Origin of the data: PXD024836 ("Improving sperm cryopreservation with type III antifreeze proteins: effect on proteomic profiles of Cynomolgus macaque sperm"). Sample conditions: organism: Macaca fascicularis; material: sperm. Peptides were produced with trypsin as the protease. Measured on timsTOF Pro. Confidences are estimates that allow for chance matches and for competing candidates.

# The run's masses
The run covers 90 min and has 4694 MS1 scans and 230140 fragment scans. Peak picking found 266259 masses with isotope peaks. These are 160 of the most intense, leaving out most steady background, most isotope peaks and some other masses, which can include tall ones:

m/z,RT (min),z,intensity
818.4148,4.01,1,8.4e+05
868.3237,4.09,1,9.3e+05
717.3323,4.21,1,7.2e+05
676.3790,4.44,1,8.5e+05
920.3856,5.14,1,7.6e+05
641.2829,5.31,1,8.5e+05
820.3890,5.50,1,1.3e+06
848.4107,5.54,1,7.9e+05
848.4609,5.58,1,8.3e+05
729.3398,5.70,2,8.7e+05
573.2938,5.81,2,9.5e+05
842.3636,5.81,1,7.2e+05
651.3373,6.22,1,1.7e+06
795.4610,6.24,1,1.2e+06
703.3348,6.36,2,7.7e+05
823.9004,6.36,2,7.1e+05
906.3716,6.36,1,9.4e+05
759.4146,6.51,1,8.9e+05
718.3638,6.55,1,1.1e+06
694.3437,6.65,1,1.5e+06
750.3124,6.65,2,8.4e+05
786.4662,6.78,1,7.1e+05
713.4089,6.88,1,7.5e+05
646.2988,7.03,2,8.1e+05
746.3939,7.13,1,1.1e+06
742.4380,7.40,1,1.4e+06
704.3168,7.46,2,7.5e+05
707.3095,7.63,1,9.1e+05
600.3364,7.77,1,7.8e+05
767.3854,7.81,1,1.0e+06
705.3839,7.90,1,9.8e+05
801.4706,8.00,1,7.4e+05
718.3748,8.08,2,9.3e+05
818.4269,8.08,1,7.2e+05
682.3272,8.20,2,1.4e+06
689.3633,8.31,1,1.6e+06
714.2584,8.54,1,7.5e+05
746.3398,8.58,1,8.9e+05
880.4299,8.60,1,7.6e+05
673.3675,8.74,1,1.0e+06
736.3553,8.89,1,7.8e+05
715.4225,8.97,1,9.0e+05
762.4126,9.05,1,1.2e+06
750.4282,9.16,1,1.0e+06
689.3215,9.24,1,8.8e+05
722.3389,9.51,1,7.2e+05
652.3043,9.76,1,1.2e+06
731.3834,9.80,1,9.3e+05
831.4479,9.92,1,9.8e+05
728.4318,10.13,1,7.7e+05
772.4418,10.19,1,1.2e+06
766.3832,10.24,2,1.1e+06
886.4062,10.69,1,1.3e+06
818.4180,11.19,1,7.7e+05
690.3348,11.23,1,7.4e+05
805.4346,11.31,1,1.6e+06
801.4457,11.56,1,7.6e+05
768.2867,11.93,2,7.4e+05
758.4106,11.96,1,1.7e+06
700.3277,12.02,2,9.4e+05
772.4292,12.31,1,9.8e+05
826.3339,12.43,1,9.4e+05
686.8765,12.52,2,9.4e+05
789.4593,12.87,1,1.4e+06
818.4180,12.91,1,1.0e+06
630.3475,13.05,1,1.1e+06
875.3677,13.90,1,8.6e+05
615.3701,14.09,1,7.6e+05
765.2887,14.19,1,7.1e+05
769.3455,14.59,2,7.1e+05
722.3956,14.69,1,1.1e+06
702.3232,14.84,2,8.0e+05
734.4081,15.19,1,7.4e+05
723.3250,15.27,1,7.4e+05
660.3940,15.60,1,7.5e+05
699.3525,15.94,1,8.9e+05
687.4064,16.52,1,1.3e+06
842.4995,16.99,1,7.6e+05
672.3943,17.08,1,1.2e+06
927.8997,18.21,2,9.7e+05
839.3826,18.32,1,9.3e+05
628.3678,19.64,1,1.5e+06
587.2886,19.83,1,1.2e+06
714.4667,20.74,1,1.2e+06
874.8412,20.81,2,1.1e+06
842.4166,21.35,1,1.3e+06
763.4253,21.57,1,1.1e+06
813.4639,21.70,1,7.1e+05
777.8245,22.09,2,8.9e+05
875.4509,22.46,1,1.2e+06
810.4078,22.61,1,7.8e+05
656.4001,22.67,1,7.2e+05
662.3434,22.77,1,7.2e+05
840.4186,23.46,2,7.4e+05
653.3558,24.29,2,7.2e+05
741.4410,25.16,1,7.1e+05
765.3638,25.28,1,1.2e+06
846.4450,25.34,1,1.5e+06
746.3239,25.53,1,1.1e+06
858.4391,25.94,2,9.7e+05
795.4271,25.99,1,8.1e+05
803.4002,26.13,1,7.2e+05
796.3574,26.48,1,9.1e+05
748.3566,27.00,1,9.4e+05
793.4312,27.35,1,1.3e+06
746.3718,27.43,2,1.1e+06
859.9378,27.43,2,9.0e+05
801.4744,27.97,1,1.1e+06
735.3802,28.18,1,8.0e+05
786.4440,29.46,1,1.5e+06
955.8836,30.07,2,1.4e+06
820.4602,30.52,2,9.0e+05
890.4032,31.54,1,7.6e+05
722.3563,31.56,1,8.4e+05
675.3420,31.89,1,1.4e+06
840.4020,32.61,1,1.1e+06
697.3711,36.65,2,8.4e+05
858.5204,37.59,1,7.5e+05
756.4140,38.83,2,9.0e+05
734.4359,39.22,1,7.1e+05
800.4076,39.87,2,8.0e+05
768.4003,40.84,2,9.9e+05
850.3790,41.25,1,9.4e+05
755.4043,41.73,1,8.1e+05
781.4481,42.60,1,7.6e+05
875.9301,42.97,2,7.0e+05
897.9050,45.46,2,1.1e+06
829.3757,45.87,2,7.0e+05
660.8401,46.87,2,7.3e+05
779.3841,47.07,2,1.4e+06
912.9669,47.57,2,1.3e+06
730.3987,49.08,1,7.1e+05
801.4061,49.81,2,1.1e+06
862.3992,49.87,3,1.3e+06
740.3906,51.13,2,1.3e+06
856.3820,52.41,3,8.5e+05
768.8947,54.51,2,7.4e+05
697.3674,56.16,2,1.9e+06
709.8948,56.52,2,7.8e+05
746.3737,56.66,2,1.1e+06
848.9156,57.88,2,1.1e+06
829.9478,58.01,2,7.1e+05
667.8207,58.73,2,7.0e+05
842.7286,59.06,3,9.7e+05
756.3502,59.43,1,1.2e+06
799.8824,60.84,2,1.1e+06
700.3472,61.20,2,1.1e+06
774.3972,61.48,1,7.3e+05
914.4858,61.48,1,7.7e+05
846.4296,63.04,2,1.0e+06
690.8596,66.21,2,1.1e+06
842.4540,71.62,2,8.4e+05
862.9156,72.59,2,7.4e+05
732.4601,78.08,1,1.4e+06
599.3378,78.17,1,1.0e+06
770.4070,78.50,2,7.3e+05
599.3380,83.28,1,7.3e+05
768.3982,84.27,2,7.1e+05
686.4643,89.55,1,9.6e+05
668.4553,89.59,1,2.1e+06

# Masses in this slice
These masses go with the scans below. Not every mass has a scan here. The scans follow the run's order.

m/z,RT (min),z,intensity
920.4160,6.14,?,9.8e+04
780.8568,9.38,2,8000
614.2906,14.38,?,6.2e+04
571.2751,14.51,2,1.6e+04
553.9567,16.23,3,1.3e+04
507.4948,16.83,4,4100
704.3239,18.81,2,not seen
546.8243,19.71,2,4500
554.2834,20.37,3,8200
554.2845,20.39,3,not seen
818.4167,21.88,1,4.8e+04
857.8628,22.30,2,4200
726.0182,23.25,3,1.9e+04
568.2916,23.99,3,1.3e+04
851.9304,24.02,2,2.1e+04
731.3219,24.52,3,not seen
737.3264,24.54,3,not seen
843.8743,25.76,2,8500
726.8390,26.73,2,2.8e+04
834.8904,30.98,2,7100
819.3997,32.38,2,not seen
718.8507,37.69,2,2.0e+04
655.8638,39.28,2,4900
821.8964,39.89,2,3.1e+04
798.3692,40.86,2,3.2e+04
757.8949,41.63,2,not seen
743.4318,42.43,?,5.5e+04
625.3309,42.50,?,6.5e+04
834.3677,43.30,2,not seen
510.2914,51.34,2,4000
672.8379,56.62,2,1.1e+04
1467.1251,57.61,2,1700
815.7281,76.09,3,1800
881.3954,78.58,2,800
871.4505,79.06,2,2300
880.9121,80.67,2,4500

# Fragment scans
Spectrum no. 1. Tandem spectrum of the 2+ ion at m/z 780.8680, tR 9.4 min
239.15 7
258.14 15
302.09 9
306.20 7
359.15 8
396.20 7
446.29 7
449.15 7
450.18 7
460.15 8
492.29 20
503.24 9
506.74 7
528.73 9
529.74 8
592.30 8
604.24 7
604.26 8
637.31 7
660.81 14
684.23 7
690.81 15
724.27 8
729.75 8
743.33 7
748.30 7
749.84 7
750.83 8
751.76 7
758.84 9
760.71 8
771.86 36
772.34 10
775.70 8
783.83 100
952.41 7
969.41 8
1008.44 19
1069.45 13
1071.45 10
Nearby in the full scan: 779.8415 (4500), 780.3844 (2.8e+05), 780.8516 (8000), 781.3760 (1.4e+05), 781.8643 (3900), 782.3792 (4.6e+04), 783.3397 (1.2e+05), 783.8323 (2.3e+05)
Best candidate: QIIHSC[+57.0215]TESMVQK 0.50
What each peak is: 258.14 = y2-NH3; 492.29 = b4; 771.86 = p-H2O^2+; 952.41 = b8-NH3; 1069.45 = y9

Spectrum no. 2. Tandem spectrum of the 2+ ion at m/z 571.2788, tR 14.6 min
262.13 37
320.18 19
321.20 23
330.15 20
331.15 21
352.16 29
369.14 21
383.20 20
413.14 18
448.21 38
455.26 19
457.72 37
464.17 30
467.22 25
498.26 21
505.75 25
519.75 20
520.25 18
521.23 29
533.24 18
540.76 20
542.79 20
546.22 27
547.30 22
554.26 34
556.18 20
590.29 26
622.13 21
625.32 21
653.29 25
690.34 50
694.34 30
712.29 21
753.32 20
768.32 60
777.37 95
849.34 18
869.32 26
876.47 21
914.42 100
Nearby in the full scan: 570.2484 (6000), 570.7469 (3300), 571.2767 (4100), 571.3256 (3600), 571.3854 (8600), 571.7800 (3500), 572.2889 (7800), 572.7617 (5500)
Best candidate: NIHSLEWDK 0.98
What each peak is: 262.13 = y2; 448.21 = y3; 457.72 = y7^2+; 467.22 = int(HSLE); 547.30 = b5-H2O; 690.34 = y5; 694.34 = b6; 777.37 = y6; 914.42 = y7

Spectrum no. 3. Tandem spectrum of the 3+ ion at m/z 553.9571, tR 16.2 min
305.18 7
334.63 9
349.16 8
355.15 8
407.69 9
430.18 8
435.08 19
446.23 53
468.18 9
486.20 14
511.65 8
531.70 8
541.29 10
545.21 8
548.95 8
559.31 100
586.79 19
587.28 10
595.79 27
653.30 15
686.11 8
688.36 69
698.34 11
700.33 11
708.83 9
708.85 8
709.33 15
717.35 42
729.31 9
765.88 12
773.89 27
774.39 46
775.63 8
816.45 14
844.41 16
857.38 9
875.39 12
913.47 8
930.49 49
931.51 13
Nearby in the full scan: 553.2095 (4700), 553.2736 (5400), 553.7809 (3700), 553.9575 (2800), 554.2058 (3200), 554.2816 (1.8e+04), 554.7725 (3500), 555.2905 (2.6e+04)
Best candidate: ILKDEMNKEIEAAR 0.99
What each peak is: 446.23 = y4; 559.31 = y5; 586.79 = y10-H2O^2+; 587.28 = y10-NH3^2+; 595.79 = y10^2+; 653.30 = y11^2+; 688.36 = y6; 708.83 = y12-NH3^2+; 709.33 = y12-NH3^2+ iso1; 717.35 = y12^2+; 773.89 = y13^2+; 774.39 = y13^2+ iso1; 816.45 = y7; 844.41 = b7; 913.47 = y8-NH3; 930.49 = y8

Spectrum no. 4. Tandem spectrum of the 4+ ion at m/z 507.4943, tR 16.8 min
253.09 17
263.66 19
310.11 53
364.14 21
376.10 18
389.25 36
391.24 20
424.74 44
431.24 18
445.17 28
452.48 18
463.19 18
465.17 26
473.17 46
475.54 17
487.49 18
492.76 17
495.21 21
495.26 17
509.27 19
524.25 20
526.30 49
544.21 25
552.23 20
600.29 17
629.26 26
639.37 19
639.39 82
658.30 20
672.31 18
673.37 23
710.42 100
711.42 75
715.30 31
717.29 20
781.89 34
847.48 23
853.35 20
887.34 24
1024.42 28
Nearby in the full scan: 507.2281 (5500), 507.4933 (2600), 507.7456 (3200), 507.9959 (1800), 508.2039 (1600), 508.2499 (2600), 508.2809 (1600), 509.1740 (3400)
Best candidate: GVGDHYALDDHHALHLTR 0.90
What each peak is: 263.66 = y4^2+; 310.11 = int(GDH); 389.25 = y3; 473.17 = int(GDHY); 509.27 = y4-NH3; 526.30 = y4; 629.26 = b6; 639.39 = y5; 710.42 = y6; 847.48 = y7

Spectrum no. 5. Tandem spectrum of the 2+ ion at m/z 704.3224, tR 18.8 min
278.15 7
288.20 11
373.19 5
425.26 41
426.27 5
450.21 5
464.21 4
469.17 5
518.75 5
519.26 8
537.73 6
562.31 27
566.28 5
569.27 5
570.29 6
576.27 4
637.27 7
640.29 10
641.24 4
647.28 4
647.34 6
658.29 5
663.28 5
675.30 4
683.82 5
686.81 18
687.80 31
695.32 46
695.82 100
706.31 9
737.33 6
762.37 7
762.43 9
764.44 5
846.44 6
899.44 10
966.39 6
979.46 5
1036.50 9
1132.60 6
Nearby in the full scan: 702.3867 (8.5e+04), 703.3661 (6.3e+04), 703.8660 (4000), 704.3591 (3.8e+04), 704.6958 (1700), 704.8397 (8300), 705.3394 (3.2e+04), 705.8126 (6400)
Best candidate: QQDNC[+57.0215]SLHHLR 0.99
What each peak is: 288.20 = y2; 425.26 = y3; 518.75 = y8^2+; 562.31 = y4; 576.27 = y9^2+; 640.29 = y10^2+; 695.32 = p-H2O^2+; 695.82 = p-NH3^2+; 762.43 = y6; 1036.50 = y8

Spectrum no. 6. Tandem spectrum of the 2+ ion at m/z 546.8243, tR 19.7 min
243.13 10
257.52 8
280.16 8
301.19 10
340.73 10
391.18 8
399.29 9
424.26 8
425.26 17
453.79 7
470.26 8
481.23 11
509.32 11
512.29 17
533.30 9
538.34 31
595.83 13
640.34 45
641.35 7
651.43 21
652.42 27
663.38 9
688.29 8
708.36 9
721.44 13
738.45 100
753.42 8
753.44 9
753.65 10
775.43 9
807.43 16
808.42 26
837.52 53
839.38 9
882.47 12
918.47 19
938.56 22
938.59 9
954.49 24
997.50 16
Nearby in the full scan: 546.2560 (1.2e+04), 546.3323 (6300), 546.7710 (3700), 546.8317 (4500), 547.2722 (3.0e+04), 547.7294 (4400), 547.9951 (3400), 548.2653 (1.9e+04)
Best candidate: GPTVSLLLHR 0.99
What each peak is: 425.26 = y3; 509.32 = y9-H2O^2+; 538.34 = y4; 651.43 = y5; 721.44 = y6-NH3; 738.45 = y6; 837.52 = y7; 938.59 = y8

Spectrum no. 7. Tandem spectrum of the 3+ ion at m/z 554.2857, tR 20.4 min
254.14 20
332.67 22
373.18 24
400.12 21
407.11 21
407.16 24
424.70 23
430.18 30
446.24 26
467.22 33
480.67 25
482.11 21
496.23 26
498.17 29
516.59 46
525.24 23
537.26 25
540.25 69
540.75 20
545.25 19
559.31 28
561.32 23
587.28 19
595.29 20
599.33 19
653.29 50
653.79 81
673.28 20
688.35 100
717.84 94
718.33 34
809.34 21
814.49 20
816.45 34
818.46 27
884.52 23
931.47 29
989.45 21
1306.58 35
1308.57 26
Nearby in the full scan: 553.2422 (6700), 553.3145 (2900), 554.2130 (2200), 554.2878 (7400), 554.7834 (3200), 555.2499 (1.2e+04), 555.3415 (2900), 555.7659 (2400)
Relative to scan 3, the neutral mass is about 0.99 Da heavier. Recurring here: scan 3's y4, y5, y6 and y7. Moved by the same mass, divided by the ion's charge: that scan's y8 to 931.47, y11^2+ to 653.79, y12^2+ to 717.84.
Best candidate: ILKDEMN[+0.9840]KEIEAAR 0.99
What each peak is: 446.24 = y4; 516.59 = y13^3+; 559.31 = y5; 587.28 = y10-H2O^2+; 599.33 = b5; 653.79 = y11^2+; 688.35 = y6; 717.84 = y12^2+; 816.45 = y7; 931.47 = y8; 1306.58 = y11

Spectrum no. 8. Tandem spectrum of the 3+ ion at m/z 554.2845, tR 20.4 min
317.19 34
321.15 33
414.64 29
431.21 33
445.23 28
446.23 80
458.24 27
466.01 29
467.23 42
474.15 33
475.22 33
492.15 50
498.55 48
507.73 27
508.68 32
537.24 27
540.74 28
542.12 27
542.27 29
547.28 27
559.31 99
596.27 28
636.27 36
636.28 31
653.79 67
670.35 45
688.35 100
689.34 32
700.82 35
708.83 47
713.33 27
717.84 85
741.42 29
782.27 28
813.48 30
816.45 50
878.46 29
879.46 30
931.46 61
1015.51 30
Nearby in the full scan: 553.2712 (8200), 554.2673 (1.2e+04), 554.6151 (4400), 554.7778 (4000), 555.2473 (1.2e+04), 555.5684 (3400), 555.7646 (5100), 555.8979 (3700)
Same precursor as scan 7 and at about the same time. Shared peaks include that scan's y5, y6, y7, y8, y11^2+ and y12^2+.
Best candidate: ILKDEMN[+0.9840]KEIEAAR 0.90
What each peak is: 317.19 = y3; 446.23 = y4; 559.31 = y5; 653.79 = y11^2+; 670.35 = y6-H2O; 688.35 = y6; 708.83 = y12-H2O^2+; 717.84 = y12^2+; 816.45 = y7; 931.46 = y8

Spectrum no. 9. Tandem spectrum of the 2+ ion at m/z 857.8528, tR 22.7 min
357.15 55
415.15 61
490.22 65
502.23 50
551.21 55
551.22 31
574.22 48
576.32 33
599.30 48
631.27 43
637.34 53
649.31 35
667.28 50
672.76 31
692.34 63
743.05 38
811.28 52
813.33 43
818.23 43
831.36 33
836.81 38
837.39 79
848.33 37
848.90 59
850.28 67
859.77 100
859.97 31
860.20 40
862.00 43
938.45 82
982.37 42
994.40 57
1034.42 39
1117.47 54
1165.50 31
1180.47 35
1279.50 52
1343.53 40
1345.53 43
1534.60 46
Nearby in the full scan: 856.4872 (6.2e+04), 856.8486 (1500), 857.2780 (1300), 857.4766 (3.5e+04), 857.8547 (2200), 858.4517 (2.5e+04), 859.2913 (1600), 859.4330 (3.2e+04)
Best candidate: SGNIYEGQWEDNM[+15.9949]R 0.90
What each peak is: 551.22 = y4; 831.36 = b8-H2O; 848.33 = y6-H2O; 994.40 = y7; 1034.42 = y8-NH3; 1180.47 = y9; 1343.53 = y10

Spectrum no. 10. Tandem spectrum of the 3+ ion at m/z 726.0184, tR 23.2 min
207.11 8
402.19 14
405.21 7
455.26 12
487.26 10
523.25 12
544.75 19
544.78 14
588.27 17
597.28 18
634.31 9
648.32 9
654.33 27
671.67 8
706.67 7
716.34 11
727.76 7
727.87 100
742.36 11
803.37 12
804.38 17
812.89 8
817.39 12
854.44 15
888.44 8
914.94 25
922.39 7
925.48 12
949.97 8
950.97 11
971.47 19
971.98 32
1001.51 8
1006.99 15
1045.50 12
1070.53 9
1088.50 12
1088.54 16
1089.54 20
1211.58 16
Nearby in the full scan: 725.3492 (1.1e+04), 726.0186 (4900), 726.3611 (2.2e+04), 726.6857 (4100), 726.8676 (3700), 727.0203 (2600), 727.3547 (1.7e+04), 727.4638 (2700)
Best candidate: YALGFQHALSPSTSTC[+57.0215]K[+43.0058]HK 0.80; alternatively YALGFQHALSPSTSTC[+57.0215]KHK[+43.0058] 0.05
What each peak is under the best match: 207.11 = a2; 402.19 = y6^2+; 405.21 = b4; 455.26 = y3; 544.75 = y9^2+; 544.78 = b10^2+; 588.27 = y10^2+; 716.34 = y5; 803.37 = y6; 804.38 = y14-NH3^2+; 812.89 = y14^2+; 817.39 = b7; 888.44 = b8; 914.94 = y16^2+; 971.47 = y17^2+; 1001.51 = b9; 1006.99 = y18^2+; 1070.53 = b10-H2O; 1088.50 = y9; 1088.54 = b10; 1089.54 = b10 iso1

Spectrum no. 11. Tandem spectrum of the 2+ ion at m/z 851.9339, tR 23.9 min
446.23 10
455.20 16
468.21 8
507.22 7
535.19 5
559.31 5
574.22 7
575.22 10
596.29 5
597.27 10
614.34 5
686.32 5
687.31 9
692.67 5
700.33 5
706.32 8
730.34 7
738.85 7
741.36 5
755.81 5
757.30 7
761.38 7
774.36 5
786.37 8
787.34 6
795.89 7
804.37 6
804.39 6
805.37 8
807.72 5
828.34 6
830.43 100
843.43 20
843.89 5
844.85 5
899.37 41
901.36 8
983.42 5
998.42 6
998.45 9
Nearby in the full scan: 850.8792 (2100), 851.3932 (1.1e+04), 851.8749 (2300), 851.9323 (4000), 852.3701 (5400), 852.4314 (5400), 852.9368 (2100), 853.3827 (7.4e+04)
Best candidate: ILKDEMNK[+43.0058]EIEAAR 0.30; alternatively ILK[+43.0058]DEMNKEIEAAR 0.05
What each peak is under the best match: 446.23 = y4; 559.31 = y5; 730.34 = y12-NH3^2+; 738.85 = y12^2+; 843.43 = p-NH3^2+

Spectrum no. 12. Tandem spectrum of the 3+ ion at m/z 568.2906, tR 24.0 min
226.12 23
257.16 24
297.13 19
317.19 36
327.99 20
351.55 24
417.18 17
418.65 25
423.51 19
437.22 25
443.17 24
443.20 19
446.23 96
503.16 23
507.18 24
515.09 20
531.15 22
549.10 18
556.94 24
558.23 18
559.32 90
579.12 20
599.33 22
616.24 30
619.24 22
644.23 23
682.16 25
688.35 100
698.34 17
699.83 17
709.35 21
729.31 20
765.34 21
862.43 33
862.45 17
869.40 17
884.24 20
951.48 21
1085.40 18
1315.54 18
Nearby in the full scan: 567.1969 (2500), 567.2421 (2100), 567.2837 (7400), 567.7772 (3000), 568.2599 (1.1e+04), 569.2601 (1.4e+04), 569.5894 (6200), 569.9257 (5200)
Best candidate: ILKDEMNK[+43.0058]EIEAAR 0.40
What each peak is: 317.19 = y3; 446.23 = y4; 559.32 = y5; 599.33 = b5; 688.35 = y6

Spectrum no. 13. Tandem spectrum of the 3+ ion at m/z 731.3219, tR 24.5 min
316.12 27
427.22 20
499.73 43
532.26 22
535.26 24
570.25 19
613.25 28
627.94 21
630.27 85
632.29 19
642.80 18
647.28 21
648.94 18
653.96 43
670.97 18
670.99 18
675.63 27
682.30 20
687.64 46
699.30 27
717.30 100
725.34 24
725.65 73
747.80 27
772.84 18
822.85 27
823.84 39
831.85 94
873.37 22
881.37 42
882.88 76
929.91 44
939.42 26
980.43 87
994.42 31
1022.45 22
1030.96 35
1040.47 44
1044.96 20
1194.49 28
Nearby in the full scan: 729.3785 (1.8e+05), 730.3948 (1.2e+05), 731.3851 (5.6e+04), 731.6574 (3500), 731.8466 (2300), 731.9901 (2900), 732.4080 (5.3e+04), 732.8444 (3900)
Best candidate: MTTLT[-18.0106]PAYHAENYSPEDNR 0.85
What each peak is: 316.12 = b3-H2O; 499.73 = b9^2+; 535.26 = b10^2+; 613.25 = y5-NH3; 630.27 = y5; 653.96 = y17^3+; 687.64 = y18^3+; 699.30 = y6-H2O; 717.30 = y6; 725.34 = p-H2O^3+; 725.65 = p-NH3^3+; 747.80 = y12^2+; 772.84 = b14-H2O^2+; 822.85 = y14-H2O^2+; 831.85 = y14^2+; 873.37 = y15^2+; 929.91 = y16^2+; 980.43 = y17^2+; 994.42 = y8; 1022.45 = y18-NH3^2+; 1030.96 = y18^2+; 1194.49 = y10

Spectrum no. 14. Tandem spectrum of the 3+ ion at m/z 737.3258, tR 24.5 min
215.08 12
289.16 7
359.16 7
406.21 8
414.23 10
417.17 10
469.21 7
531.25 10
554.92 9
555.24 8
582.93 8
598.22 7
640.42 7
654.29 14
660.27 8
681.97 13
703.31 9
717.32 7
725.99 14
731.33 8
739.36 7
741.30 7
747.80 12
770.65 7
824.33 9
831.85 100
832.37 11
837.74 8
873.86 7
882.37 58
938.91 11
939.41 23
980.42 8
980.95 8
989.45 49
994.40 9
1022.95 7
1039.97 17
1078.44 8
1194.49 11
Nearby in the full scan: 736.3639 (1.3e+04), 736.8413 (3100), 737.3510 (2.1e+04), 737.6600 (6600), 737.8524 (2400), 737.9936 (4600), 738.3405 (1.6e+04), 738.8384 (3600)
Compared with scan 13, this peptide measures about 18.01 Da heavier. The peaks in common include that scan's y6, y8, y10, y12^2+ and y14^2+. Shifted by that mass, divided by the ion's charge: that scan's y15^2+ to 882.37, y16^2+ to 938.91, y17^2+ to 989.45, y18^2+ to 1039.97.
Best candidate: MTTLTPAYHAENYSPEDNR 0.99
What each peak is: 289.16 = y2; 359.16 = y6^2+; 717.32 = y6; 731.33 = p-H2O^3+; 747.80 = y12^2+; 831.85 = y14^2+; 873.86 = y15-NH3^2+; 882.37 = y15^2+; 938.91 = y16^2+; 939.41 = y16^2+ iso1; 980.42 = y17-H2O^2+; 980.95 = y17-NH3^2+; 989.45 = y17^2+; 994.40 = y8; 1039.97 = y18^2+; 1194.49 = y10

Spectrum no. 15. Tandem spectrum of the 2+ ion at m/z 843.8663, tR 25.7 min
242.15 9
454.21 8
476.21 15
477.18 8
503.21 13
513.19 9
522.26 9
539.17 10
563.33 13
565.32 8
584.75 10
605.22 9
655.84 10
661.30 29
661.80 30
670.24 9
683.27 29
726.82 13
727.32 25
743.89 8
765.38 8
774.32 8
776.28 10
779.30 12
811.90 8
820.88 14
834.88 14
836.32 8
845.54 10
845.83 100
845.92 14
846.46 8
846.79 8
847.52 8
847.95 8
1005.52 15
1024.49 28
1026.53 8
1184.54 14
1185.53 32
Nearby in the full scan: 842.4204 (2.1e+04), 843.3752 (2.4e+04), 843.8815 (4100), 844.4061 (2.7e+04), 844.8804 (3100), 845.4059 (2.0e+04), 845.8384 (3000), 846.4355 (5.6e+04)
Best candidate: SFMHC[+57.0215]GTTSDQFLR 0.90
What each peak is: 503.21 = b4; 563.33 = y4; 661.30 = y11^2+; 661.80 = y11^2+ iso1; 726.82 = y12^2+; 765.38 = y6; 1184.54 = y10

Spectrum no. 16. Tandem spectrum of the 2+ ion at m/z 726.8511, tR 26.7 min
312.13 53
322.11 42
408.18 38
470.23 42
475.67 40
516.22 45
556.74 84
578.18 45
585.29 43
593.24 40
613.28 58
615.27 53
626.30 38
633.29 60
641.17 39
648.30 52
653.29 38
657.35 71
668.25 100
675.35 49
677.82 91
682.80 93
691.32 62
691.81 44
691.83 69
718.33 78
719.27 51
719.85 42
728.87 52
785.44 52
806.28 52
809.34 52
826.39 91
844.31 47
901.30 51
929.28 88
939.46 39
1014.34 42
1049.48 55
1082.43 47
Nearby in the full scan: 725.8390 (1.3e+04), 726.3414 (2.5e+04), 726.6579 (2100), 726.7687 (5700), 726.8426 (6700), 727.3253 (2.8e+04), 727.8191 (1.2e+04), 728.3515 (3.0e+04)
Best candidate: YEDLM[+15.9949]KPGVTNLG 0.90
What each peak is: 657.35 = y7; 668.25 = b5; 718.33 = p-NH3^2+; 785.44 = y8; 1049.48 = b9

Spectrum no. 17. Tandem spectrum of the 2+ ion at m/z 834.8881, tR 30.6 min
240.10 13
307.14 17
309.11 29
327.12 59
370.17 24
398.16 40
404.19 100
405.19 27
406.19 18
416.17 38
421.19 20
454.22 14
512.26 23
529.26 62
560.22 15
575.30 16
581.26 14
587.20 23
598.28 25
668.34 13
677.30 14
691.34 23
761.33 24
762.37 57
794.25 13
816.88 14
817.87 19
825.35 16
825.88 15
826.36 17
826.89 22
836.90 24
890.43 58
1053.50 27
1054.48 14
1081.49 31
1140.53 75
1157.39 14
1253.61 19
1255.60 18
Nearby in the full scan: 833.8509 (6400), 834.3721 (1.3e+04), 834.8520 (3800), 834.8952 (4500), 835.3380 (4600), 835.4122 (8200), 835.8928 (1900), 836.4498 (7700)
Best candidate: EQSALSYQAC[+57.0215]VGIDK 0.90
What each peak is: 327.12 = b3-H2O; 398.16 = b4-H2O; 416.17 = b4; 529.26 = b5; 598.28 = b6-H2O; 691.34 = y6; 761.33 = b7-H2O; 762.37 = y7; 825.88 = p-H2O^2+; 890.43 = y8; 1053.50 = y9; 1140.53 = y10; 1253.61 = y11

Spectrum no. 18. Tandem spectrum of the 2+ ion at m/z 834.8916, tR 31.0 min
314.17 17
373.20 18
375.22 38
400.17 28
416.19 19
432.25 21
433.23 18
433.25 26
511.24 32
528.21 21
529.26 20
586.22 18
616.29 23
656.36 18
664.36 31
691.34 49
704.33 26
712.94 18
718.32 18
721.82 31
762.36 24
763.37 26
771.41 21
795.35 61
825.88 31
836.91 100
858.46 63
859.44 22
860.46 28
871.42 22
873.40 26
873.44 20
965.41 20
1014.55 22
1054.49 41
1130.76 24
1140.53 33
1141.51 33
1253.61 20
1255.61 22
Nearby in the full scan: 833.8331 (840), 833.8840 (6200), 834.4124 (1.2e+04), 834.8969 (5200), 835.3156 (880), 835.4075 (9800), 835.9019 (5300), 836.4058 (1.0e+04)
Same precursor as scan 17 and at about the same time. Shared peaks include that scan's b5, y6, y10 and y11.
Best candidate: EQSALSYQAC[+57.0215]VGIDK 0.90
What each peak is: 375.22 = y3; 432.25 = y4; 529.26 = b5; 616.29 = b6; 691.34 = y6; 825.88 = p-H2O^2+; 873.40 = y8-NH3; 1140.53 = y10; 1253.61 = y11

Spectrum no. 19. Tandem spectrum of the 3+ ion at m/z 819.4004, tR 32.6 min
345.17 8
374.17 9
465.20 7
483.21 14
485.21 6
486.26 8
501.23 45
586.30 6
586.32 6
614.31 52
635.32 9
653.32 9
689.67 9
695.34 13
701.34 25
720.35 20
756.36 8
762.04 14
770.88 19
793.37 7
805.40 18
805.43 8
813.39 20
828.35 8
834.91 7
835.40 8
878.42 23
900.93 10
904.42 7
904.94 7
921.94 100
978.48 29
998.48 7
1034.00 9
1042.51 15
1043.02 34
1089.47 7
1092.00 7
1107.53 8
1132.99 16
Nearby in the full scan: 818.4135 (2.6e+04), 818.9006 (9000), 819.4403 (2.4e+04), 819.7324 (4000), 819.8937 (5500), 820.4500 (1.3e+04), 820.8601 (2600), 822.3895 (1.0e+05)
Best candidate: no confident match

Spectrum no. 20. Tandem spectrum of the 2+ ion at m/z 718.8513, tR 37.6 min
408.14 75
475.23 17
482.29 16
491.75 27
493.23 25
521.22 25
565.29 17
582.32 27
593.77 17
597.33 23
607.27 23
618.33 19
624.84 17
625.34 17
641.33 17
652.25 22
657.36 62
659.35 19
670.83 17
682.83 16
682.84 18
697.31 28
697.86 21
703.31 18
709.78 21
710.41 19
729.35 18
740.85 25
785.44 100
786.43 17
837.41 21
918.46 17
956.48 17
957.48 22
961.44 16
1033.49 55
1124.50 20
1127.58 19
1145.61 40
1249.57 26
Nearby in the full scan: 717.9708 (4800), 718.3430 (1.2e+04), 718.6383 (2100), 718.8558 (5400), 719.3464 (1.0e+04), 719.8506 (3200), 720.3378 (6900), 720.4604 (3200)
Against scan 16, the neutral mass is about 16.00 Da lighter. Shared peaks include that scan's y7 and y8. Shifted by that mass: scan 16's b5 to 652.25, b9 to 1033.49.
Best candidate: YEDLMKPGVTNLG 0.90
What each peak is: 408.14 = b3; 521.22 = b4; 582.32 = int(PGVTNL); 652.25 = b5; 657.36 = y7; 785.44 = y8; 1033.49 = b9; 1127.58 = y11-NH3

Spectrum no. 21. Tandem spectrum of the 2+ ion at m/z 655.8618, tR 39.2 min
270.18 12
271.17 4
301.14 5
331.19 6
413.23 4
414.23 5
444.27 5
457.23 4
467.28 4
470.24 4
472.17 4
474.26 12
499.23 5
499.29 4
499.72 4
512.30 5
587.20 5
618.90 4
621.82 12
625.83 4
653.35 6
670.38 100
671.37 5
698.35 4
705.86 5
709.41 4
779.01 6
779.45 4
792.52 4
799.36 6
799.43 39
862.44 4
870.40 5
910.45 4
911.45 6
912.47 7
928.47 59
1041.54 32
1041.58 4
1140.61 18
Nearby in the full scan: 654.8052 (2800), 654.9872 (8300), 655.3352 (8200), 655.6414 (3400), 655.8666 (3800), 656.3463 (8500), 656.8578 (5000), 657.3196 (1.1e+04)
Best candidate: AVVLEEPVGELR 0.99
What each peak is: 270.18 = b3; 271.17 = y2-NH3; 474.26 = y4; 512.30 = b5; 653.35 = y6-NH3; 670.38 = y6; 799.43 = y7; 910.45 = y8-H2O; 911.45 = y8-NH3; 928.47 = y8; 1041.54 = y9; 1140.61 = y10

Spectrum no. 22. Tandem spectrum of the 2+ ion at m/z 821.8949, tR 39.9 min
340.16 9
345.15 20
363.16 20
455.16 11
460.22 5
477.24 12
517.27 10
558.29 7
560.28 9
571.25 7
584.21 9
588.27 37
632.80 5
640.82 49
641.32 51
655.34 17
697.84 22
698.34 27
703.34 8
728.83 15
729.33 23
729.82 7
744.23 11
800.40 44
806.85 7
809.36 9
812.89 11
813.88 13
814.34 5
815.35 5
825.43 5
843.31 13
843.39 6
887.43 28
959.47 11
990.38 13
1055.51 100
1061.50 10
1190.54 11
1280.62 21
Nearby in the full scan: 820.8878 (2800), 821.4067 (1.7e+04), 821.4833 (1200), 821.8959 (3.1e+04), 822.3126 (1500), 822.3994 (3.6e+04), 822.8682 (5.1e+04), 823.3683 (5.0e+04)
Best candidate: FTNPQPASPWDNLR 0.99
What each peak is: 340.16 = int(NPQ); 345.15 = b3-H2O; 363.16 = b3; 460.22 = b4; 517.27 = y4; 560.28 = a5; 571.25 = b5-NH3; 588.27 = b5; 640.82 = y11^2+; 641.32 = y11^2+ iso1; 697.84 = y12^2+; 698.34 = y12^2+ iso1; 703.34 = y5; 800.40 = y6; 812.89 = p-H2O^2+; 843.39 = b8; 887.43 = y7; 1055.51 = y9; 1280.62 = y11

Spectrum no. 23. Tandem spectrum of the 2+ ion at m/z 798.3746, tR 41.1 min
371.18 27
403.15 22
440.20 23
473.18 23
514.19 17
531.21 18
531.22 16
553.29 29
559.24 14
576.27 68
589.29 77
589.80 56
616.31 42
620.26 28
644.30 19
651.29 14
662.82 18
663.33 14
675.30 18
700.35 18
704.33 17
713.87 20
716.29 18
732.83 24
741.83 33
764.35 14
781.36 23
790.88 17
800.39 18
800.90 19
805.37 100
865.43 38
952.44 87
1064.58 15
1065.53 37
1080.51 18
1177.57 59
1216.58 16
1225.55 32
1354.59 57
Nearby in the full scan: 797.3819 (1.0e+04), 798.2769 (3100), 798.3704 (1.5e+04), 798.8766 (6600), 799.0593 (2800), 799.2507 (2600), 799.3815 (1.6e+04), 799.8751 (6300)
Best candidate: LQEC[+57.0215]IFTQNEWK 0.99
What each peak is: 371.18 = b3; 514.19 = b4-NH3; 531.22 = b4; 559.24 = y4-NH3; 576.27 = y4; 616.31 = a5; 644.30 = b5; 704.33 = y5; 732.83 = y11-H2O^2+; 741.83 = y11^2+; 805.37 = y6; 952.44 = y7; 1065.53 = y8; 1225.55 = y9; 1354.59 = y10

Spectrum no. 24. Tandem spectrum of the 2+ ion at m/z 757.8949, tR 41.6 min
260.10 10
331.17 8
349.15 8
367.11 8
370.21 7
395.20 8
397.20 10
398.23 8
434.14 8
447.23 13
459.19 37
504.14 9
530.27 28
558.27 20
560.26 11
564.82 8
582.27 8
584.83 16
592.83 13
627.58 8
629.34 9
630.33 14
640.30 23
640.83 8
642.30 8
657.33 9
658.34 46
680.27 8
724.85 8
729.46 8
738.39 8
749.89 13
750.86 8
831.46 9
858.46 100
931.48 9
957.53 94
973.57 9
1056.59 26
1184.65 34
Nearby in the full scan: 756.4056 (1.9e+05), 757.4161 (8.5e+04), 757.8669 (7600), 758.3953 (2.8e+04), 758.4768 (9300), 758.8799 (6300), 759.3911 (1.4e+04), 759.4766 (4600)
Best candidate: MGAAQVVVTDLSAPR 0.90
What each peak is: 260.10 = b3; 459.19 = b5; 530.27 = a6; 558.27 = b6; 592.83 = y11^2+; 640.30 = b7-NH3; 657.33 = b7; 658.34 = y6; 738.39 = b8-H2O; 858.46 = y8; 957.53 = y9; 1056.59 = y10; 1184.65 = y11

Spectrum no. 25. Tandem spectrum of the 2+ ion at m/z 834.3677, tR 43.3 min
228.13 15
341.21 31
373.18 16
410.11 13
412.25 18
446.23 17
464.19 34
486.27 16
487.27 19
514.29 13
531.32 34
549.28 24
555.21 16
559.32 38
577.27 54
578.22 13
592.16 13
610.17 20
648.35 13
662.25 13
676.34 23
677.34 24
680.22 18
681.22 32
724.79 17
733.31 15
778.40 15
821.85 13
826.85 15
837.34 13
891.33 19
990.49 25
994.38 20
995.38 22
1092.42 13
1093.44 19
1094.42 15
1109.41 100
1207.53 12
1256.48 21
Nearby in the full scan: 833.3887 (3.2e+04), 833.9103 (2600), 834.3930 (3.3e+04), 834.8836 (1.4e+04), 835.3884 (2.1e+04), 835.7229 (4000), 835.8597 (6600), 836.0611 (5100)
Best candidate: LNIAFPSDEDMC[+57.0215]QK 0.60
What each peak is: 341.21 = b3; 412.25 = b4; 446.23 = int(NIAF); 531.32 = a5; 555.21 = y9^2+; 559.32 = b5; 1109.41 = y9; 1256.48 = y10

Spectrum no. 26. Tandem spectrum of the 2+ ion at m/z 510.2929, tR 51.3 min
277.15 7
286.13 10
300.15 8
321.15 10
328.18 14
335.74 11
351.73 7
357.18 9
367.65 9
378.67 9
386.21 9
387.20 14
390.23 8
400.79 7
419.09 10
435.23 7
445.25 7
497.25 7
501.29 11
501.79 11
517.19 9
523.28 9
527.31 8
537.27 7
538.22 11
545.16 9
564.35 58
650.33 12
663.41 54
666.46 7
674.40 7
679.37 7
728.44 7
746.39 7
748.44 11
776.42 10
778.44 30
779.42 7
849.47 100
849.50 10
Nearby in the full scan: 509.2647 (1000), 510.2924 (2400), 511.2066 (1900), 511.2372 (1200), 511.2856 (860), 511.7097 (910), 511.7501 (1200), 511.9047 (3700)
Best candidate: GIADVLLYR 0.99
What each peak is: 277.15 = int(LY); 300.15 = int(IAD); 321.15 = y2-NH3; 328.18 = int(DVL); 501.29 = p-H2O^2+; 501.79 = p-NH3^2+; 564.35 = y4; 663.41 = y5; 778.44 = y6; 849.47 = y7

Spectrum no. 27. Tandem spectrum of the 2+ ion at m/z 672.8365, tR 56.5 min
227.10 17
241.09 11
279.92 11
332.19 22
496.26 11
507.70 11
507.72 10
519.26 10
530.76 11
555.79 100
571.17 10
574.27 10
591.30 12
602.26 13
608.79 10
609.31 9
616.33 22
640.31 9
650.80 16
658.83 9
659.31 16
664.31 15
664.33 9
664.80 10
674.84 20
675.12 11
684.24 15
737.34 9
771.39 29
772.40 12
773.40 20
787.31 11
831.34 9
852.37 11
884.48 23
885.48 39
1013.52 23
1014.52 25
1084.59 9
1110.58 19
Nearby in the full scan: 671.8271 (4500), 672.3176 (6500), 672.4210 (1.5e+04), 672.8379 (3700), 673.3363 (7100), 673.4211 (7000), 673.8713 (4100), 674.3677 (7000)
Best candidate: YAPELLYYANK 0.99
What each peak is: 332.19 = y3; 555.79 = y9^2+; 591.30 = y10^2+; 616.33 = int(PELLY); 664.33 = p-NH3^2+; 771.39 = y6; 884.48 = y7; 1013.52 = y8; 1014.52 = y8 iso1; 1110.58 = y9

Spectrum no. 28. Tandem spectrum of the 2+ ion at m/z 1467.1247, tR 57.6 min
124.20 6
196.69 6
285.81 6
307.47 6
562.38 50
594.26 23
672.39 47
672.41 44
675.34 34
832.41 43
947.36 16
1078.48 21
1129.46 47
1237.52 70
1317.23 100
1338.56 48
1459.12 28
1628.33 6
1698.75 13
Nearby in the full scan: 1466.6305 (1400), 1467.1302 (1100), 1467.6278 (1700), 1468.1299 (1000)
Best candidate: not identified

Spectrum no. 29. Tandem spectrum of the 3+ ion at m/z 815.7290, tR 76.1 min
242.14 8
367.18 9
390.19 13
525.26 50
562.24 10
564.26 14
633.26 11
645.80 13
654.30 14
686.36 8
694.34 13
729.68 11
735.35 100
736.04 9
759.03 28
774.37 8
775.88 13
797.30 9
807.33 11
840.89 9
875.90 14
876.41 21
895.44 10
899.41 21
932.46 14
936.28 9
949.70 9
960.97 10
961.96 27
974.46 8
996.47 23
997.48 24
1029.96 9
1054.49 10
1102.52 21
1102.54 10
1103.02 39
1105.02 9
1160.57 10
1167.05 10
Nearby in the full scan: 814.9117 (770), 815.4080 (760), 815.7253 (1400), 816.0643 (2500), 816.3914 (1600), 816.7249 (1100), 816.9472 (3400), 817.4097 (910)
Best candidate: LGAPDAGLAEYLFDIHSLGN[+0.9840]ENK 0.85; alternatively LGAPDAGLAEYLFDIHSLGNEN[+0.9840]K 0.10
What each peak is under the best match: 242.14 = b3; 390.19 = y3; 525.26 = b6; 562.24 = y5; 564.26 = y10^2+; 694.34 = y12^2+; 735.35 = y20^3+; 759.03 = y21^3+; 775.88 = y13^2+; 875.90 = y15^2+; 876.41 = y15^2+ iso1; 895.44 = b10; 899.41 = y8; 932.46 = y16^2+; 960.97 = y17^2+; 961.96 = b19-H2O^2+; 996.47 = y18^2+; 1102.54 = y20^2+

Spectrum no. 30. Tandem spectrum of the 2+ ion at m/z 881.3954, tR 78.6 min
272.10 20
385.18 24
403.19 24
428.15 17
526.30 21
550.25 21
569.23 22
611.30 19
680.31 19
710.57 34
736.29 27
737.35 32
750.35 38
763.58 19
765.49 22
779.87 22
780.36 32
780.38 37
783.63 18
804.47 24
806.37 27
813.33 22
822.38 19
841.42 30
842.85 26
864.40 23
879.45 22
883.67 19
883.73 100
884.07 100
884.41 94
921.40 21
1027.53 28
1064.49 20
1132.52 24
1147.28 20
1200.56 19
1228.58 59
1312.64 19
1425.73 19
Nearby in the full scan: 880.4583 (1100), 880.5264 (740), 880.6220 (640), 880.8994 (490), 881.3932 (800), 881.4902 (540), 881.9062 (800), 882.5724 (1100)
Best candidate: AMSIMN[+0.9840]SFVTDIFER 0.60
What each peak is: 385.18 = b4-H2O; 403.19 = b4; 680.31 = y11^2+; 736.29 = b7; 780.36 = y13^2+; 780.38 = y6; 879.45 = y7; 1228.58 = y10

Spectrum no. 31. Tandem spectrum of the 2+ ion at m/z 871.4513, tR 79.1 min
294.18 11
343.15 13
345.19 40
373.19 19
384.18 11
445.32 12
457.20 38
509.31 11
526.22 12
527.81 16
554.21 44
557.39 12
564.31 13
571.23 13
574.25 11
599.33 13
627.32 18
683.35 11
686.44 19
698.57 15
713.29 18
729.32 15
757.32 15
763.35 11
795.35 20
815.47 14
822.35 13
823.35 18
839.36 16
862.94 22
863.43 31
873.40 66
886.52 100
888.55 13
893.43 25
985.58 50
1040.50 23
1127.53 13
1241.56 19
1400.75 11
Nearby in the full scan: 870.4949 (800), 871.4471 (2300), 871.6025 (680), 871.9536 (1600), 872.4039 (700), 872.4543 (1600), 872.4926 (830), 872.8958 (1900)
Best candidate: NDLNNWVAEEILAIK 0.90
What each peak is: 343.15 = b3; 457.20 = b4; 554.21 = b5-NH3; 686.44 = y6; 757.32 = b6; 815.47 = y7; 839.36 = b7-NH3; 862.94 = p-NH3^2+; 886.52 = y8; 985.58 = y9

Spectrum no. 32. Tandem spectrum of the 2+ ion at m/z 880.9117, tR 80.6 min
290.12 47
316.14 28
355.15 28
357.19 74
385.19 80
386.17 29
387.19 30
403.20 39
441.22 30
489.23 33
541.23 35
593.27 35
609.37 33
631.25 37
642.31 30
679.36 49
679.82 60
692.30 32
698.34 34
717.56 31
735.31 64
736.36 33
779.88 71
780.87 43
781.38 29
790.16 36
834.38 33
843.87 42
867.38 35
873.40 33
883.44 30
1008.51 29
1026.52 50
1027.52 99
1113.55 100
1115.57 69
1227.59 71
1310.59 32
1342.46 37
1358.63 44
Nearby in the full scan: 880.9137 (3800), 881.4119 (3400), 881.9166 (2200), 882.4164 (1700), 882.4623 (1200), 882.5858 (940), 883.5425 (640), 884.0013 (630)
Best candidate: AMSIMNSFVTDIFER 0.90
What each peak is: 290.12 = b3; 385.19 = b4-H2O; 403.20 = b4; 631.25 = b6-NH3; 679.82 = y11^2+; 735.31 = b7; 736.36 = y12^2+; 779.88 = y13^2+; 1008.51 = y8-H2O; 1026.52 = y8; 1113.55 = y9; 1227.59 = y10; 1310.59 = b12; 1358.63 = y11

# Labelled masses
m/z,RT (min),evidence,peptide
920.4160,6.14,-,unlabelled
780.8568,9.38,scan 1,QIIHSC[+57.0215]TESMVQK (only a guess)
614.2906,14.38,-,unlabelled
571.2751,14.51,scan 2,NIHSLEWDK
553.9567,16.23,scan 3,ILKDEMNKEIEAAR
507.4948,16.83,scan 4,GVGDHYALDDHHALHLTR
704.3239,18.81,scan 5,QQDNC[+57.0215]SLHHLR
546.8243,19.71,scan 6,GPTVSLLLHR
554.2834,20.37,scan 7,ILKDEMN[+0.9840]KEIEAAR
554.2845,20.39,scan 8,ILKDEMN[+0.9840]KEIEAAR
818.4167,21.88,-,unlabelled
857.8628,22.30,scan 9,SGNIYEGQWEDNM[+15.9949]R
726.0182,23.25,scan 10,YALGFQHALSPSTSTC[+57.0215]K[+43.0058]HK (site uncertain)
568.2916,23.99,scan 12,ILKDEMNK[+43.0058]EIEAAR (only a guess)
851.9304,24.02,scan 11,ILKDEMNK[+43.0058]EIEAAR (only a guess)
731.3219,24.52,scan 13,MTTLT[-18.0106]PAYHAENYSPEDNR
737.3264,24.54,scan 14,MTTLTPAYHAENYSPEDNR
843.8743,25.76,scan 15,SFMHC[+57.0215]GTTSDQFLR
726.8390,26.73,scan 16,YEDLM[+15.9949]KPGVTNLG
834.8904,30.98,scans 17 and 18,EQSALSYQAC[+57.0215]VGIDK
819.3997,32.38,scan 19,unlabelled
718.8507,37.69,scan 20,YEDLMKPGVTNLG
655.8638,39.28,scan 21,AVVLEEPVGELR
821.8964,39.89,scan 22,FTNPQPASPWDNLR
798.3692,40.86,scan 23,LQEC[+57.0215]IFTQNEWK
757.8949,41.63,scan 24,MGAAQVVVTDLSAPR
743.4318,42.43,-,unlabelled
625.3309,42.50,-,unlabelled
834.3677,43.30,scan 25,LNIAFPSDEDMC[+57.0215]QK (uncertain)
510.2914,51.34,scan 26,GIADVLLYR
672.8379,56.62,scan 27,YAPELLYYANK
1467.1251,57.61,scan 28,unlabelled
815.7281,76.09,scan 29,LGAPDAGLAEYLFDIHSLGN[+0.9840]ENK (site uncertain)
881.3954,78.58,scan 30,AMSIMN[+0.9840]SFVTDIFER (uncertain)
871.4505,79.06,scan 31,NDLNNWVAEEILAIK
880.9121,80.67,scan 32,AMSIMNSFVTDIFER